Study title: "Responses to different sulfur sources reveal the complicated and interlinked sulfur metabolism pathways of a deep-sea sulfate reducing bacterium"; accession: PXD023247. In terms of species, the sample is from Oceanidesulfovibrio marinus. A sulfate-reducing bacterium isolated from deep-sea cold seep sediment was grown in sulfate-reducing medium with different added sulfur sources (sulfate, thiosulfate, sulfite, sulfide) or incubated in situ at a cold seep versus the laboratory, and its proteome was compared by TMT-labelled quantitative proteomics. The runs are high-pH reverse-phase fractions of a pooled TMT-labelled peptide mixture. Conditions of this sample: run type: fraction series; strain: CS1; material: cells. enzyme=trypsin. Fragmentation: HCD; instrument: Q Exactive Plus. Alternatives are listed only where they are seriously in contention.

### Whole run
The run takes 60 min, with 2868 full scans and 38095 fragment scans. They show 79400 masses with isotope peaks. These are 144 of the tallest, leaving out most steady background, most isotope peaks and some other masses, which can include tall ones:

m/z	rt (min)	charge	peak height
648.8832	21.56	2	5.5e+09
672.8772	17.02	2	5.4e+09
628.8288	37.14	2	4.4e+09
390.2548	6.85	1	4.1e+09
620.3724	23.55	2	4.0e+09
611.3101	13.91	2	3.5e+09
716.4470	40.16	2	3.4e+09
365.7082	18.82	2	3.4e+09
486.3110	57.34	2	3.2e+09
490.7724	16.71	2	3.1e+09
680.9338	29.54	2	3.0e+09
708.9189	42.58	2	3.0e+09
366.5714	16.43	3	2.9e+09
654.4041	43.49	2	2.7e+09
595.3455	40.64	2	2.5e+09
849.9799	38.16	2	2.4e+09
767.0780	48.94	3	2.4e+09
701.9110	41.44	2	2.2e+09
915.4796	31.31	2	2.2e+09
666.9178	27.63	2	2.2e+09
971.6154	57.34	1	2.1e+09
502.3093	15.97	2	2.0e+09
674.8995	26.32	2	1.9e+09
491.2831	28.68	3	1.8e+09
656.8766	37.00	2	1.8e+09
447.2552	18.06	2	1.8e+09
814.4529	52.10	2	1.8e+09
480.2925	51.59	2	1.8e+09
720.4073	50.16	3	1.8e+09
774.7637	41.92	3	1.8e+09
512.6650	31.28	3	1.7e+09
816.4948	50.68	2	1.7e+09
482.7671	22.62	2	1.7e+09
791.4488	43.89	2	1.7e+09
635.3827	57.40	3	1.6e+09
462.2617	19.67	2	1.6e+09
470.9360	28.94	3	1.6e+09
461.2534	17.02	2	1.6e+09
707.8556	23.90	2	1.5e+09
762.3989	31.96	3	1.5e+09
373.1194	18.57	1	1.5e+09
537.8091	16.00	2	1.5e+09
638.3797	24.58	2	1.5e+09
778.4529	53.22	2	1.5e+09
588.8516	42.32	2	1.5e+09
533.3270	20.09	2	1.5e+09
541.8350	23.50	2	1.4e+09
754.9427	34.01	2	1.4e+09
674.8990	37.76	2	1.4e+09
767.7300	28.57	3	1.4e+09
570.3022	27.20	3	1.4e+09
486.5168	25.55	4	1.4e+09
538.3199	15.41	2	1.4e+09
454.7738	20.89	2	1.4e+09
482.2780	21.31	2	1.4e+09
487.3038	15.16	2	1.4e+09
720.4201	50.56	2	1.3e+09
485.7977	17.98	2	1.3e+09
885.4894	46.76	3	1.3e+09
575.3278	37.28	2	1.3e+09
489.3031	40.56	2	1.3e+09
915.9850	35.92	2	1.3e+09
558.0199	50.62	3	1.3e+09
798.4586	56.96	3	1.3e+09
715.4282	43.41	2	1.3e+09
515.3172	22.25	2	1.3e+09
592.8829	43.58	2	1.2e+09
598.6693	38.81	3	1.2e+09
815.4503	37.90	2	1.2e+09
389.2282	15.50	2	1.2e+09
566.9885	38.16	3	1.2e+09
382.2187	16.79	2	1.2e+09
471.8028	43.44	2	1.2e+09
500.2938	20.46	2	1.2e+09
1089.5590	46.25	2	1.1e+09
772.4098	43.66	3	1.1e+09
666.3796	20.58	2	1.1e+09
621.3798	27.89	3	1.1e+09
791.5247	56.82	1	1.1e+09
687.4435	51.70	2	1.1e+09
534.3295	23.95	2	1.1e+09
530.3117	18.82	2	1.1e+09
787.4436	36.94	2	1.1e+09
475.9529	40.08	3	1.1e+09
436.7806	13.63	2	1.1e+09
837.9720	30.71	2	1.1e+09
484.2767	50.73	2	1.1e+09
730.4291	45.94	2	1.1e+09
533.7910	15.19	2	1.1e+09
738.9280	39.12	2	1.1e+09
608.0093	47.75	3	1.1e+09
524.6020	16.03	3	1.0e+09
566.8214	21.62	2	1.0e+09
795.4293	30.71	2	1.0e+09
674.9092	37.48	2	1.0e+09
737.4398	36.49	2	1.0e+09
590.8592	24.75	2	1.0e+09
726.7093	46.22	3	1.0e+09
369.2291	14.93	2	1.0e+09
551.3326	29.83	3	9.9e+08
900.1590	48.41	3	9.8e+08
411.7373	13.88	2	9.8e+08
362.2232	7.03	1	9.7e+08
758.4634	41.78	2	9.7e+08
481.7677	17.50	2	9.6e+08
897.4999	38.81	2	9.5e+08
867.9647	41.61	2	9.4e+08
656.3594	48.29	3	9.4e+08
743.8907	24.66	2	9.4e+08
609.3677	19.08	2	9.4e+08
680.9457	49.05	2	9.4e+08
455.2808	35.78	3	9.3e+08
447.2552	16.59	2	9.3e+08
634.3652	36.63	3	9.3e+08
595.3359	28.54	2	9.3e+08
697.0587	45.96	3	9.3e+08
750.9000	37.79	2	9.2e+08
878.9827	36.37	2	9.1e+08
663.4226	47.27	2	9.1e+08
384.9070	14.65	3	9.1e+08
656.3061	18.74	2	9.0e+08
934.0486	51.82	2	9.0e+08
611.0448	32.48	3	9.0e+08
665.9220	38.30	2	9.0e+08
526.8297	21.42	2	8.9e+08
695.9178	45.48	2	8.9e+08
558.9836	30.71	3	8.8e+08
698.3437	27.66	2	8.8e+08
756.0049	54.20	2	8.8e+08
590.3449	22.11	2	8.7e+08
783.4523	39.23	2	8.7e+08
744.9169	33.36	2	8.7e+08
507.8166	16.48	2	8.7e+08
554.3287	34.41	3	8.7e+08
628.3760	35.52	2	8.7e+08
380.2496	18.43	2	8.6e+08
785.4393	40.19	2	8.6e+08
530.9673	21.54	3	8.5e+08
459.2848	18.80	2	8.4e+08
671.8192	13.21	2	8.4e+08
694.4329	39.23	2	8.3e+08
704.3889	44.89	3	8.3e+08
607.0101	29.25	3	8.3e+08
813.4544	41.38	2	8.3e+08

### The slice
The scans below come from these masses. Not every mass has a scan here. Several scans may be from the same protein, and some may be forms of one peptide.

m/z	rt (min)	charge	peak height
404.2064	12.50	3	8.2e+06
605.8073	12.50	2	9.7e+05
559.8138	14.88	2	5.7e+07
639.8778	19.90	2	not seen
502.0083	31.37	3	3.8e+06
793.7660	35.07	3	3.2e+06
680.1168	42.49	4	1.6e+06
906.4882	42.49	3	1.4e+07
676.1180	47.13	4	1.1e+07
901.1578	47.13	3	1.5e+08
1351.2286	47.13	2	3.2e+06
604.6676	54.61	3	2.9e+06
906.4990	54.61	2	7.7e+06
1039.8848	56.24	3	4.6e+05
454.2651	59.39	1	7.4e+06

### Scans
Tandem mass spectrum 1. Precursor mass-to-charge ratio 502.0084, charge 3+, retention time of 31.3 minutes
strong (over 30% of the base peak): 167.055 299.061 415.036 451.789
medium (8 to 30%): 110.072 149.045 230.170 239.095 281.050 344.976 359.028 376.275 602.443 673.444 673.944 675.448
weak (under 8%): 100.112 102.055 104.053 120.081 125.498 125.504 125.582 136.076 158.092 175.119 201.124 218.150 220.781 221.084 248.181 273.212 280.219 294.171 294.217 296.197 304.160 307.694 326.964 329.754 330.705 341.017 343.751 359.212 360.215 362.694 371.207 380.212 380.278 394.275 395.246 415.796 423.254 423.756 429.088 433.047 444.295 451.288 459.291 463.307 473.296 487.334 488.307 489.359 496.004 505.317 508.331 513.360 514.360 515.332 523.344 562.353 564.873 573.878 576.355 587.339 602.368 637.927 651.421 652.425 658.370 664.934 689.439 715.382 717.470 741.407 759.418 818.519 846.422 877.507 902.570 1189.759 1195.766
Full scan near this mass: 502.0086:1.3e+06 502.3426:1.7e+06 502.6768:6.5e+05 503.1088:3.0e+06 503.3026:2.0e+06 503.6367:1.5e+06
Proposed peptides:
  [+229.1629]-K[+229.1629]VTDIIK[+229.1629] | 99%
Protein: Uncharacterized protein (E8L03_14920, A0ABX6NHS5)
Ion assignments: b4++ = 451.789 | y1 = 376.275 | intact tag = 230.170 | y3 = 602.443 | y2 = 489.359 | b1++ = 294.217 | b2++ = 343.751 | b5++ = 508.331 | b6++ = 564.873 | b3++ = 394.275 | y5 = 818.519 | y4 = 717.470 | b4 = 902.570 | p-H2O+++ = 496.004

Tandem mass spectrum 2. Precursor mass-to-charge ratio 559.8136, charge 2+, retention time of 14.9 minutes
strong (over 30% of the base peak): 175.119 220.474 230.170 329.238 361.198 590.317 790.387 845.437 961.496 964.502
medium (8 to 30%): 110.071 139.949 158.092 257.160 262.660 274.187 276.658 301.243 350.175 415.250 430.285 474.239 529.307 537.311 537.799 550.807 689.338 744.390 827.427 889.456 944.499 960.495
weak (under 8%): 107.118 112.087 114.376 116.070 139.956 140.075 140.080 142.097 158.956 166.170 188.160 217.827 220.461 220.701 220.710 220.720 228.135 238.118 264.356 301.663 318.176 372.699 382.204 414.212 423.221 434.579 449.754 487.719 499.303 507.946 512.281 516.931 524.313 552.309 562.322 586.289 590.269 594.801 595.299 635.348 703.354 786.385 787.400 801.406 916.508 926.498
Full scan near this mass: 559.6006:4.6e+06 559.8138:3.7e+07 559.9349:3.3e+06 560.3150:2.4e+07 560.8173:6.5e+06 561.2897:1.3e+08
Proposed peptides:
  [+229.1629]-VTC[+57.0215]PGTVR | 85%
  anything else | 15%
Protein: Uncharacterized protein (E8L03_10460, A0ABX6NI06)
Ion assignments: y1 = 175.119 | intact tag = 230.170 | y7 = 790.387 | b3 = 590.317 | b6 = 845.437 | b1 = 329.238 | a1 = 301.243 | p-H2O++ = 550.807 | b6-H2O = 827.427 | y2-NH3 = 257.160 | b5 = 744.390 | y2 = 274.187 | y1-NH3 = 158.092 | b2 = 430.285 | y5 = 529.307 | b7 = 944.499 | y6 = 689.338 | y5-NH3 = 512.281 | imm. R-NH3 = 112.087 | b7-H2O = 926.498 | a3 = 562.322 | a7 = 916.508

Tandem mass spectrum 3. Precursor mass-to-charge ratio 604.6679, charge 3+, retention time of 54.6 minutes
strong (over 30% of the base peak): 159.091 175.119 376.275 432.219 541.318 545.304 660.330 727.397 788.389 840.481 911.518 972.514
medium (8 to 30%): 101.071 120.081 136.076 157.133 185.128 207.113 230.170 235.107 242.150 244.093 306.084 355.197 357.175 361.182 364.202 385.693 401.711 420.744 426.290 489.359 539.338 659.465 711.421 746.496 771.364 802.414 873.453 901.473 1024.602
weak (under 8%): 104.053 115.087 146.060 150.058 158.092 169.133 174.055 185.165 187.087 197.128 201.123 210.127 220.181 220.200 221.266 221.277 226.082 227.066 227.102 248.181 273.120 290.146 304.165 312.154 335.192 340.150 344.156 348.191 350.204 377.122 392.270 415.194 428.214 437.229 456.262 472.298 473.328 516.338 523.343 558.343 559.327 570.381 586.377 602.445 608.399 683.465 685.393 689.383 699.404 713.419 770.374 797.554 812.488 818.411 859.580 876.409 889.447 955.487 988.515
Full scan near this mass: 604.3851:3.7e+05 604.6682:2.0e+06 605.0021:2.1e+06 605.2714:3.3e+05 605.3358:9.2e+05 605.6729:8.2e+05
Proposed peptides:
  [+229.1629]-PVDWLAIQDIAADR | 99%
Protein: HDOD domain-containing protein (E8L03_19050, A0ABX6NJV6)
Ion assignments: b4 = 727.397 | b6 = 911.518 | b3 = 541.318 | y6 = 660.330 | y1 = 175.119 | y5 = 545.304 | y7 = 788.389 | b5 = 840.481 | y4 = 432.219 | y9 = 972.514 | imm. W = 159.091 | y8 = 901.473 | intact tag = 230.170 | LA-CO internal = 157.133 | QD internal = 244.093 | y3 = 361.182 | y7-NH3 = 771.364 | y7-H2O++ = 385.693 | IQD internal = 357.175 | IQ internal = 242.150 | b2 = 426.290 | LA internal = 185.128 | imm. Q = 101.071 | b7 = 1024.602 | y7-H2O = 770.374 | AIQD internal = 428.214 | y2 = 290.146 | y1-NH3 = 158.092 | y3-NH3 = 344.156 | a5 = 812.488 | y2-NH3 = 273.120 | a4 = 699.404 | y4-NH3 = 415.194 | y9-NH3 = 955.487

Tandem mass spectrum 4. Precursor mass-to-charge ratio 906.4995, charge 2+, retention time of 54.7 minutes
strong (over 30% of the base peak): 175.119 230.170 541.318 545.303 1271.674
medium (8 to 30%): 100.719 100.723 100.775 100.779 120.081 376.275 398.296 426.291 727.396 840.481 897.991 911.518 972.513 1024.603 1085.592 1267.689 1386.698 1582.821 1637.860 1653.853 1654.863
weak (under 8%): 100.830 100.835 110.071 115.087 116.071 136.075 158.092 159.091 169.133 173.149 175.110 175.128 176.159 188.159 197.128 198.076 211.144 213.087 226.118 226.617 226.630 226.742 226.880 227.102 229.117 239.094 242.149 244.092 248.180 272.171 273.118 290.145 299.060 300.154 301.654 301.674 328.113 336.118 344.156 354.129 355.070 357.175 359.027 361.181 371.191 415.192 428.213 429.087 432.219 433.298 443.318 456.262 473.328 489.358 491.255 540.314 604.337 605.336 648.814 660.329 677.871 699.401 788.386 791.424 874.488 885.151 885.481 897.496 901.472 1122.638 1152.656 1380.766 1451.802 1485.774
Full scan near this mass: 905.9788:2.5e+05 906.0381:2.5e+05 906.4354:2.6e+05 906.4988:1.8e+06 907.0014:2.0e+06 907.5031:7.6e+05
Same neutral mass as scan 3, at another charge and at about the same time. Recurring here: scan 3's y2, y3, y4, y5, y6, y7, y8 and y9.
Proposed peptides:
  [+229.1629]-PVDWLAIQDIAADR | 99%
Protein: HDOD domain-containing protein (E8L03_19050, A0ABX6NJV6)
Ion assignments: b3 = 541.318 | y1 = 175.119 | intact tag = 230.170 | y5 = 545.303 | y11 = 1271.674 | b6 = 911.518 | b9 = 1267.689 | b5 = 840.481 | b2 = 426.291 | y9 = 972.513 | b7 = 1024.603 | b4 = 727.396 | p-NH3++ = 897.991 | y12 = 1386.698 | y10 = 1085.592 | a2 = 398.296 | b13 = 1637.860 | y8 = 901.472 | p-H2O++ = 897.496 | y4 = 432.219 | y4-NH3 = 415.192 | y2-NH3 = 273.118 | y3-NH3 = 344.156 | QD internal = 244.092 | y7 = 788.386 | y6 = 660.329 | b8 = 1152.656 | AIQD internal = 428.213 | y3 = 361.181 | y1-NH3 = 158.092 | IQD internal = 357.175 | b10 = 1380.766 | DI internal = 229.117 | imm. W = 159.091 | y2 = 290.145 | y13 = 1485.774 | a4 = 699.401 | b11 = 1451.802 | IQ internal = 242.149 | DIAA internal = 371.191 | DIA internal = 300.154

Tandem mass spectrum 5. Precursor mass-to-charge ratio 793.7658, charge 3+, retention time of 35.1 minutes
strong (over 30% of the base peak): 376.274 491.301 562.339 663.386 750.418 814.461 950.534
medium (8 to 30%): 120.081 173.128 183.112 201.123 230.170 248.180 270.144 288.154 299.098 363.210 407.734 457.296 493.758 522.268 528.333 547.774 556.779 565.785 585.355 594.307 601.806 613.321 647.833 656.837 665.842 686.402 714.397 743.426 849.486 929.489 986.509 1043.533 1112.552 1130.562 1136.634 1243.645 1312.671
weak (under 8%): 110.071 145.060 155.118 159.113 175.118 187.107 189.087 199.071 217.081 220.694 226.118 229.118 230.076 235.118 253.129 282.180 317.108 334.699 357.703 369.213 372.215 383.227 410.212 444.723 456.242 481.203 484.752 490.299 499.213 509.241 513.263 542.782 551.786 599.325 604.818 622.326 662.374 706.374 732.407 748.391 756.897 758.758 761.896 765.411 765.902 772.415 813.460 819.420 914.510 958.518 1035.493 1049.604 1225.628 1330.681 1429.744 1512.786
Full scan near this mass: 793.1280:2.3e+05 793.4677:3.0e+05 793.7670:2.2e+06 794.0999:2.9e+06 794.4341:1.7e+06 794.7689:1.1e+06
Proposed peptides:
  [+229.1629]-GGLAGTGAN[+0.9840]GGSISVTVSTADK[+229.1629] | 99%
Protein: Uncharacterized protein (E8L03_10460, A0ABX6NI06)
Ion assignments: y5 = 750.418 | y1 = 376.274 | y2 = 491.301 | y3 = 562.339 | b8 = 814.461 | y4 = 663.386 | y7 = 950.534 | SIS-H2O internal = 270.144 | b4 = 528.333 | b6 = 686.402 | y6 = 849.486 | b12-H2O = 1112.552 | intact tag = 230.170 | b12 = 1130.562 | b7 = 743.426 | b13 = 1243.645 | SI internal = 201.123 | y9 = 1136.634 | SIS internal = 288.154 | SI-CO internal = 173.128 | b9 = 929.489 | b10 = 986.509 | b3 = 457.296 | b11 = 1043.533 | b5 = 585.355 | SI-H2O internal = 183.112 | b14-H2O = 1312.671 | SV internal = 187.107 | SV-CO internal = 159.113 | y5-H2O = 732.407 | y8 = 1049.604 | b14 = 1330.681 | b15 = 1429.744 | N[+0.9840]GGS internal = 317.108 | N[+0.9840]GG internal = 230.076 | GS internal = 145.060 | a10 = 958.518 | ST internal = 189.087 | b13-H2O = 1225.628 | b16-H2O = 1512.786

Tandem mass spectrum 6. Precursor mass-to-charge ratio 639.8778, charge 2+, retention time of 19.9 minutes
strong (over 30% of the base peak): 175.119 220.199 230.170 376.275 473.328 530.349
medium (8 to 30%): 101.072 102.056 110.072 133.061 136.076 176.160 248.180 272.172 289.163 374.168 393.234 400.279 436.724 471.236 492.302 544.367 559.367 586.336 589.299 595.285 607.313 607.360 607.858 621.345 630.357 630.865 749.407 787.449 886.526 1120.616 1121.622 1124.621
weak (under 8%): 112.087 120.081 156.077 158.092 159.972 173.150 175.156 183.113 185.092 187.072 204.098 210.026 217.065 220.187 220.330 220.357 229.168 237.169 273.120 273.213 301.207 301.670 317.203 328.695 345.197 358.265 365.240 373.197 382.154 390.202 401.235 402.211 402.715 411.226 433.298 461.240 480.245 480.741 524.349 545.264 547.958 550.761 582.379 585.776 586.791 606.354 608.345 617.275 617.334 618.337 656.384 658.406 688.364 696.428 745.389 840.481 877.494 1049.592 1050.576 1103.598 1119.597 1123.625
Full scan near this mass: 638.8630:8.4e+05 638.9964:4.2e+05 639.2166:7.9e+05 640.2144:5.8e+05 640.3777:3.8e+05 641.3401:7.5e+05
Proposed peptides:
  [+229.1629]-YVEQPGK[+229.1629] | 99%
Protein: Uncharacterized protein (E8L03_14920, A0ABX6NHS5)
Ion assignments: intact tag = 230.170 | y1 = 376.275 | y3 = 530.349 | b1 = 393.234 | b4 = 749.407 | b3 = 621.345 | p-H2O++ = 630.865 | imm. Y = 136.076 | y6 = 886.526 | y5 = 787.449 | b2 = 492.302 | imm. Q = 101.072 | imm. E = 102.056 | a1 = 365.240 | y4 = 658.406 | y2 = 433.298 | y1-H2O = 358.265

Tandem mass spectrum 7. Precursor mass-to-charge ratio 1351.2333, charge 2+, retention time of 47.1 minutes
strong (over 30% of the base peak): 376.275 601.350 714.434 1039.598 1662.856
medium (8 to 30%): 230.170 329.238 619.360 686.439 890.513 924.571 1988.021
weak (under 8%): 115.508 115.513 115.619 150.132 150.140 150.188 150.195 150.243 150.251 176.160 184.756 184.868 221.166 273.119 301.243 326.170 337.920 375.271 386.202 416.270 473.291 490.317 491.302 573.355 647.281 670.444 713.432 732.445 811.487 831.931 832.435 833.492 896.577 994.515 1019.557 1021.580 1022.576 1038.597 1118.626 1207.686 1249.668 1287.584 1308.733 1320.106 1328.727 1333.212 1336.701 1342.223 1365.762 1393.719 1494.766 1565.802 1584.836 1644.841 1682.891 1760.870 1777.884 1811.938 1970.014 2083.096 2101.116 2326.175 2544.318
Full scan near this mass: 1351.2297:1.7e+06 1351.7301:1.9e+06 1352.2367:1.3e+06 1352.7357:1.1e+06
Proposed peptides:
  [+229.1629]-VSGQLPIDPATGSMVEGTIQDK[+229.1629] | 99%
Protein: RidA family protein (E8L03_07315, A0ABX6NDS1)
Ion assignments: b8 = 1039.598 | b5 = 714.434 | y14 = 1662.856 | y1 = 376.275 | b4 = 601.350 | intact tag = 230.170 | y6 = 890.513 | y17 = 1988.021 | b7 = 924.571 | a5 = 686.439 | b1 = 329.238 | y3 = 619.360 | y7 = 1019.557 | y2 = 491.302 | b2 = 416.270 | p-H2O++ = 1342.223 | y11 = 1393.719 | y4 = 732.445 | y15 = 1777.884 | a1 = 301.243 | a4 = 573.355 | y12 = 1494.766 | b3 = 473.291 | y8 = 1118.626 | y14-H2O = 1644.841 | PID internal = 326.170 | b10 = 1207.686 | a7 = 896.577 | y9 = 1249.668 | b6 = 811.487 | b21 = 2326.175 | y17++ = 994.515 | y10 = 1336.701 | b16 = 1811.938 | b11 = 1308.733 | y5 = 833.492 | b18 = 1970.014 | SGQ internal = 273.119 | b15 = 1682.891 | y13 = 1565.802 | b8-NH3 = 1022.576 | b8-H2O = 1021.580 | y14++ 13C = 832.435 | y18 = 2101.116 | y14++ = 831.931 | b19 = 2083.096 | SGQL internal = 386.202 | y15-NH3 = 1760.870 | b12 = 1365.762

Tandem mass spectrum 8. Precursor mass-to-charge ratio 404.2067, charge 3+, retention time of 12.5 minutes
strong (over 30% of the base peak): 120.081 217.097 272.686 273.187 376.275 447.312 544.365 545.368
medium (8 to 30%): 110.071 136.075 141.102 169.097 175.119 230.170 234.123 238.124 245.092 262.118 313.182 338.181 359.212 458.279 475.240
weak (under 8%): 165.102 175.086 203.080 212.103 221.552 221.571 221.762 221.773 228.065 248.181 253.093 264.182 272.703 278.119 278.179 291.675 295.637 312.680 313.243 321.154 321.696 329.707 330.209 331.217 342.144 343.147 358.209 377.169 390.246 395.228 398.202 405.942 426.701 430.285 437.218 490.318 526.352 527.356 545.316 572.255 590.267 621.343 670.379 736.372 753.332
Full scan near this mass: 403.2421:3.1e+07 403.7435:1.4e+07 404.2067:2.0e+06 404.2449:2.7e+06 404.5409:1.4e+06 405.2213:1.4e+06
Proposed peptides:
  [+229.1629]-EVYDHYR | 99%
Protein: Uncharacterized protein (E8L03_10460, A0ABX6NI06)
Ion assignments: imm. Y = 136.075 | b2 = 458.279 | b1 = 359.212 | imm. H = 110.071 | y2 = 338.181 | y3 = 475.240 | y3++ = 238.124 | y1 = 175.119 | intact tag = 230.170 | p-H2O+++ = 398.202 | y4 = 590.267 | b4 = 736.372 | a2 = 430.285 | a1 = 331.217 | b3 = 621.343 | y4++ = 295.637 | y5 = 753.332 | y2-NH3 = 321.154 | y5++ = 377.169 | b5++ = 437.218 | y6++ = 426.701 | y4-H2O = 572.255

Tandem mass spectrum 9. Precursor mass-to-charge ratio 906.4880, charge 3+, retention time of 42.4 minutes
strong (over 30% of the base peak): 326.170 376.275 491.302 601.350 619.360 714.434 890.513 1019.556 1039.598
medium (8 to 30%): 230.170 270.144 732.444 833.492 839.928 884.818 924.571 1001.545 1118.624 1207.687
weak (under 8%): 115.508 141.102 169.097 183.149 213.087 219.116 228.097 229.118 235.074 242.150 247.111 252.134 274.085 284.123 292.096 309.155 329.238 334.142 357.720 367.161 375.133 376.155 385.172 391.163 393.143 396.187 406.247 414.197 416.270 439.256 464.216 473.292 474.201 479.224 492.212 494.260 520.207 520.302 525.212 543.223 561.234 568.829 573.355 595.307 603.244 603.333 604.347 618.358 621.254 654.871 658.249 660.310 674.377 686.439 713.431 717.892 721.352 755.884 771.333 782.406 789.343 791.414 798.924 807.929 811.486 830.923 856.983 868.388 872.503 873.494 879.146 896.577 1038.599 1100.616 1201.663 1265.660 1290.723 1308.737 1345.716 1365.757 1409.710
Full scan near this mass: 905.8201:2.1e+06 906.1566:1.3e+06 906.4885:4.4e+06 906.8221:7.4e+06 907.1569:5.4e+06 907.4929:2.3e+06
Relative to scan 7, this peptide measures about 15.99 Da heavier. Shared peaks include scan 7's y1, y2, y3, y4, y5, y6, y7 and y8. Moved by the same mass, divided by the ion's charge: scan 7's y9 to 1265.660, y11 to 1409.710, y14++ to 839.928.
Proposed peptides:
  [+229.1629]-VSGQLPIDPATGSM[+15.9949]VEGTIQDK[+229.1629] | 99%
Protein: RidA family protein (E8L03_07315, A0ABX6NDS1)
Ion assignments: b5 = 714.434 | b8 = 1039.598 | y3 = 619.360 | y6 = 890.513 | y1 = 376.275 | b4 = 601.350 | y7 = 1019.556 | PID internal = 326.170 | y2 = 491.302 | b7 = 924.571 | y4 = 732.444 | y8 = 1118.624 | intact tag = 230.170 | b10 = 1207.687 | y5 = 833.492 | PAT internal = 270.144 | y14++ = 839.928 | y7-H2O = 1001.545 | PA internal = 169.097 | b1 = 329.238 | a5 = 686.439 | y14-H2O++ = 830.923 | PAT-H2O internal = 252.134 | y6-H2O = 872.503 | SM[+15.9949] internal = 235.074 | GSM[+15.9949] internal = 292.096 | a7 = 896.577 | b11 = 1308.737 | DPA internal = 284.123 | M[+15.9949]V-CO internal = 219.116 | b2 = 416.270 | TGSM[+15.9949] internal = 393.143 | M[+15.9949]V internal = 247.111 | y11 = 1409.710 | b3 = 473.292 | DPAT internal = 385.172 | PIDPA internal = 494.260 | y14-CH4SO++ = 807.929 | PATGS internal = 414.197 | b11-H2O = 1290.723 | SM[+15.9949]V internal = 334.142 | M[+15.9949]VE internal = 376.155 | PATGSM[+15.9949] internal = 561.234 | y9 = 1265.660 | QL internal = 242.150 | GSM[+15.9949]-H2O internal = 274.085 | b12 = 1365.757 | GSM[+15.9949]V internal = 391.163 | y6-NH3 = 873.494 | PA-CO internal = 141.102 | y11-CH4SO = 1345.716 | b6 = 811.486 | y4-H2O++ = 357.720 | a4 = 573.355 | y9-CH4SO = 1201.663 | y8-H2O = 1100.616 | LPID internal = 439.256 | DP internal = 213.087 | PIDPAT internal = 595.307 | ID internal = 229.118 | y12++ = 755.884

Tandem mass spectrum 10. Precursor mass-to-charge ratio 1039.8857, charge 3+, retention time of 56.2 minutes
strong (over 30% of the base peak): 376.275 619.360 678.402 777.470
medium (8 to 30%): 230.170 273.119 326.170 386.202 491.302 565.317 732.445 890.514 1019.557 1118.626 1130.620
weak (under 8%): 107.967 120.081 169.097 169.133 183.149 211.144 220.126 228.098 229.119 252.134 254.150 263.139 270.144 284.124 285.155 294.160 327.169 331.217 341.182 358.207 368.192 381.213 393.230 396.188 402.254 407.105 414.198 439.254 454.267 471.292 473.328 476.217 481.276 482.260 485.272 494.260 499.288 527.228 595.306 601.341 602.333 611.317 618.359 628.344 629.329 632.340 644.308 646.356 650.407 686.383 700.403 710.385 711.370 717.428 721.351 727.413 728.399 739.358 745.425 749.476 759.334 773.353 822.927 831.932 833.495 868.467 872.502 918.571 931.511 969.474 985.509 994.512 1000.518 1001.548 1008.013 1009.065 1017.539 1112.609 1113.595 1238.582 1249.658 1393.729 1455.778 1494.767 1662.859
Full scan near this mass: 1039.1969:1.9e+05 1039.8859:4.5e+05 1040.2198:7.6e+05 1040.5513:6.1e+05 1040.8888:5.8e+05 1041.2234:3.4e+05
Against scan 7, this peptide measures about 416.18 Da heavier. The peaks in common include scan 7's y7, y8, y9, y11, y12, y14, y14++ and y17++. Shifted by that mass: scan 7's b1 to 745.425 (b7 here), b4 to 1017.539 (b10 here), b5 to 1130.620 (b11 here), b8 to 1455.778 (b14 here).
Proposed peptides:
  TGNLLFVSGQLPIDPATGSMVEGTIQDK[+229.1629] | 99%
Protein: RidA family protein (E8L03_07315, A0ABX6NDS1)
Ion assignments: y3 = 619.360 | y1 = 376.275 | y6 = 890.514 | y7 = 1019.557 | y2 = 491.302 | y4 = 732.445 | b11 = 1130.620 | y8 = 1118.626 | b3 = 273.119 | PID internal = 326.170 | intact tag = 230.170 | b4 = 386.202 | b7-NH3 = 728.399 | y5 = 833.495 | b5 = 499.288 | b7 = 745.425 | b6 = 646.356 | y14++ = 831.932 | b6-NH3 = 629.329 | y7-H2O = 1001.548 | b11-NH3 = 1113.595 | b5-NH3 = 482.260 | b10 = 1017.539 | PA internal = 169.097 | y3-NH3 = 602.333 | LP-CO internal = 183.149 | PAT internal = 270.144 | a4 = 358.207 | y11 = 1393.729 | y6-H2O = 872.502 | y14-H2O++ = 822.927 | PIDPA internal = 494.260 | y17++ = 994.512 | imm. F = 120.081 | LPID internal = 439.254 | PAT-H2O internal = 252.134 | b5-H2O = 481.276 | b6-H2O = 628.344 | b10-NH3 = 1000.518 | b14 = 1455.778 | b4-H2O = 368.192 | b11-H2O = 1112.609 | y17-H2O++ = 985.509 | y9 = 1249.658 | GNL internal = 285.155 | ID internal = 229.119 | PATGS internal = 414.198 | a6 = 618.359 | PIDPAT internal = 595.306 | a5 = 471.292 | y12 = 1494.767 | LP internal = 211.144 | y14 = 1662.859 | b7-H2O = 727.413 | a7 = 717.428 | DPA internal = 284.124

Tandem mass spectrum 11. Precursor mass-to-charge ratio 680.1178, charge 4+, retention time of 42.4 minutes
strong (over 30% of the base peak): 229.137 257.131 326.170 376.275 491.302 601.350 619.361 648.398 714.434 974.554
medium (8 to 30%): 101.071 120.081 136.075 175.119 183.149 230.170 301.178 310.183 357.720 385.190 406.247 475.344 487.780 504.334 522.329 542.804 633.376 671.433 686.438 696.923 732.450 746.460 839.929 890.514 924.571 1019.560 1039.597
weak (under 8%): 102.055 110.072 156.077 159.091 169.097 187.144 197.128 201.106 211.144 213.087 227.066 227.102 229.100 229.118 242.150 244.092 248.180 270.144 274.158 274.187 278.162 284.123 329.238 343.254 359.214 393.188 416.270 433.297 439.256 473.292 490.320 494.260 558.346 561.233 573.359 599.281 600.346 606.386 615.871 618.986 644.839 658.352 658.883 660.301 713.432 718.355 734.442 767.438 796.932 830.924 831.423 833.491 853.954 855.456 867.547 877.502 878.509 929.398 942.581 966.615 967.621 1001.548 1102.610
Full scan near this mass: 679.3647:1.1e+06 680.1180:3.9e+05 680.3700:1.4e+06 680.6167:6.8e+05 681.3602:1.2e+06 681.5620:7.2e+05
Same neutral mass as scan 9, at another charge and at about the same time. Shared peaks include that scan's y1, y2, y3, y4, y5, y6, y7 and y14++.
Proposed peptides:
  [+229.1629]-VSGQLPIDPATGSM[+15.9949]VEGTIQDK[+229.1629] | 98%
Protein: RidA family protein (E8L03_07315, A0ABX6NDS1)
Ion assignments: b5 = 714.434 | y1 = 376.275 | b4 = 601.350 | y3 = 619.361 | PID internal = 326.170 | y2 = 491.302 | b8 = 1039.597 | intact tag = 230.170 | LP-CO internal = 183.149 | imm. Q = 101.071 | y6 = 890.514 | y3-H2O++ = 301.178 | y4 = 732.450 | a5 = 686.438 | y14++ = 839.929 | b7 = 924.571 | y7 = 1019.560 | y4-H2O++ = 357.720 | y3++ = 310.183 | imm. E = 102.055 | PAT internal = 270.144 | LP internal = 211.144 | PA internal = 169.097 | b3 = 473.292 | DP internal = 213.087 | a4 = 573.359 | DPA internal = 284.123 | PIDPA internal = 494.260 | QL internal = 242.150 | b1 = 329.238 | QD internal = 244.092 | PATGSM[+15.9949] internal = 561.233 | y7-H2O = 1001.548 | y14-NH3++ = 831.423 | LPID internal = 439.256 | y5 = 833.491 | y14-H2O++ = 830.924 | b2 = 416.270 | ID internal = 229.118

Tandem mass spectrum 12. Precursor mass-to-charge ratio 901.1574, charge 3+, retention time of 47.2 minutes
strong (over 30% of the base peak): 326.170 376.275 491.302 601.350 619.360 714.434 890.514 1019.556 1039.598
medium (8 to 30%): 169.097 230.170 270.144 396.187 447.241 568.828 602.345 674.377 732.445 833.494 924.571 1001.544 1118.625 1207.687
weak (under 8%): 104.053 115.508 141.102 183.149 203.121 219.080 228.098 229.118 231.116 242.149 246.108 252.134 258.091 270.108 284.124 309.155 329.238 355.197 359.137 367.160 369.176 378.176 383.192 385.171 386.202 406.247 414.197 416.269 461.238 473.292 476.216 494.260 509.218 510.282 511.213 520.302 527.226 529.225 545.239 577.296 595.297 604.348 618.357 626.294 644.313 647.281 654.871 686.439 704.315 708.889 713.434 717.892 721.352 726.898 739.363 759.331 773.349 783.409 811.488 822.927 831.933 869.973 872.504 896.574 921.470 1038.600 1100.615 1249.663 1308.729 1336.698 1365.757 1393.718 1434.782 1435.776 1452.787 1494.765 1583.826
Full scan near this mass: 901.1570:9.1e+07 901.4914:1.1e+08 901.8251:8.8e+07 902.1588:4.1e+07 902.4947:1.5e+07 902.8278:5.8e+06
The same neutral mass as scan 7, at another charge and at about the same time. Recurring here: that scan's y6, y7, y8, y9, y10, y11, y12 and y14++.
Proposed peptides:
  [+229.1629]-VSGQLPIDPATGSMVEGTIQDK[+229.1629] | 99%
Protein: RidA family protein (E8L03_07315, A0ABX6NDS1)
Ion assignments: b5 = 714.434 | b8 = 1039.598 | y3 = 619.360 | y1 = 376.275 | y6 = 890.514 | PID internal = 326.170 | y7 = 1019.556 | b4 = 601.350 | y2 = 491.302 | b7 = 924.571 | y4 = 732.445 | y8 = 1118.625 | y5 = 833.494 | PAT internal = 270.144 | intact tag = 230.170 | b10 = 1207.687 | y7-H2O = 1001.544 | PA internal = 169.097 | PAT-H2O internal = 252.134 | PATGS internal = 414.197 | a5 = 686.439 | y6-H2O = 872.504 | imm. M = 104.053 | b1 = 329.238 | PIDPA internal = 494.260 | ID internal = 229.118 | DPA internal = 284.124 | TGS-H2O internal = 228.098 | y11 = 1393.718 | DPAT internal = 385.171 | y9 = 1249.663 | PATGSM internal = 545.239 | QL internal = 242.149 | TGS internal = 246.108 | y8-H2O = 1100.615 | a7 = 896.574 | PA-CO internal = 141.102 | y14++ = 831.933 | b2 = 416.269 | y14-H2O++ = 822.927 | MV-CO internal = 203.121 | y10 = 1336.698 | b11 = 1308.729 | b13-H2O 13C = 1435.776 | b13 = 1452.787 | SM internal = 219.080 | MV internal = 231.116 | y13++ = 783.409 | b13-H2O = 1434.782 | b3 = 473.292 | SGQL internal = 386.202 | b6 = 811.488 | b12 = 1365.757 | b14 = 1583.826 | y12 = 1494.765 | y7++ = 510.282

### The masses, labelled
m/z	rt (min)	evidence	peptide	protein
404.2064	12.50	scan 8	[+229.1629]-EVYDHYR	Uncharacterized protein (A0ABX6NI06)
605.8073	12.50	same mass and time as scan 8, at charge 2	[+229.1629]-EVYDHYR	Uncharacterized protein (A0ABX6NI06)
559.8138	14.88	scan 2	[+229.1629]-VTC[+57.0215]PGTVR	Uncharacterized protein (A0ABX6NI06)
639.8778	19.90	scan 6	[+229.1629]-YVEQPGK[+229.1629]	Uncharacterized protein (A0ABX6NHS5)
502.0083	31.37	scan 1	[+229.1629]-K[+229.1629]VTDIIK[+229.1629]	Uncharacterized protein (A0ABX6NHS5)
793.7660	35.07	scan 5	[+229.1629]-GGLAGTGAN[+0.9840]GGSISVTVSTADK[+229.1629]	Uncharacterized protein (A0ABX6NI06)
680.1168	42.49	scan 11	[+229.1629]-VSGQLPIDPATGSM[+15.9949]VEGTIQDK[+229.1629]	RidA family protein (A0ABX6NDS1)
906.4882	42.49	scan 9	[+229.1629]-VSGQLPIDPATGSM[+15.9949]VEGTIQDK[+229.1629]	RidA family protein (A0ABX6NDS1)
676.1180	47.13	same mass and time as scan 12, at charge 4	[+229.1629]-VSGQLPIDPATGSMVEGTIQDK[+229.1629]	RidA family protein (A0ABX6NDS1)
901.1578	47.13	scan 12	[+229.1629]-VSGQLPIDPATGSMVEGTIQDK[+229.1629]	RidA family protein (A0ABX6NDS1)
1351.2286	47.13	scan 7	[+229.1629]-VSGQLPIDPATGSMVEGTIQDK[+229.1629]	RidA family protein (A0ABX6NDS1)
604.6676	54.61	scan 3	[+229.1629]-PVDWLAIQDIAADR	HDOD domain-containing protein (A0ABX6NJV6)
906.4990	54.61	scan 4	[+229.1629]-PVDWLAIQDIAADR	HDOD domain-containing protein (A0ABX6NJV6)
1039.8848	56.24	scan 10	TGNLLFVSGQLPIDPATGSMVEGTIQDK[+229.1629]	RidA family protein (A0ABX6NDS1)
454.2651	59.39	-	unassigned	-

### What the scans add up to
- Scans 1 and 6: 2 peptides of Uncharacterized protein (E8L03_14920, A0ABX6NHS5). These scans cover residues 244-250 and 271-277 of its 286 residues.
- Scans 2, 5 and 8: 3 peptides of Uncharacterized protein (E8L03_10460, A0ABX6NI06). These scans cover residues 55-69 and 89-110 of its 120 residues.
- Scans 7, 9, 10, 11 and 12: 2 peptides of RidA family protein (E8L03_07315, A0ABX6NDS1). These scans cover residues 24-51 of its 128 residues.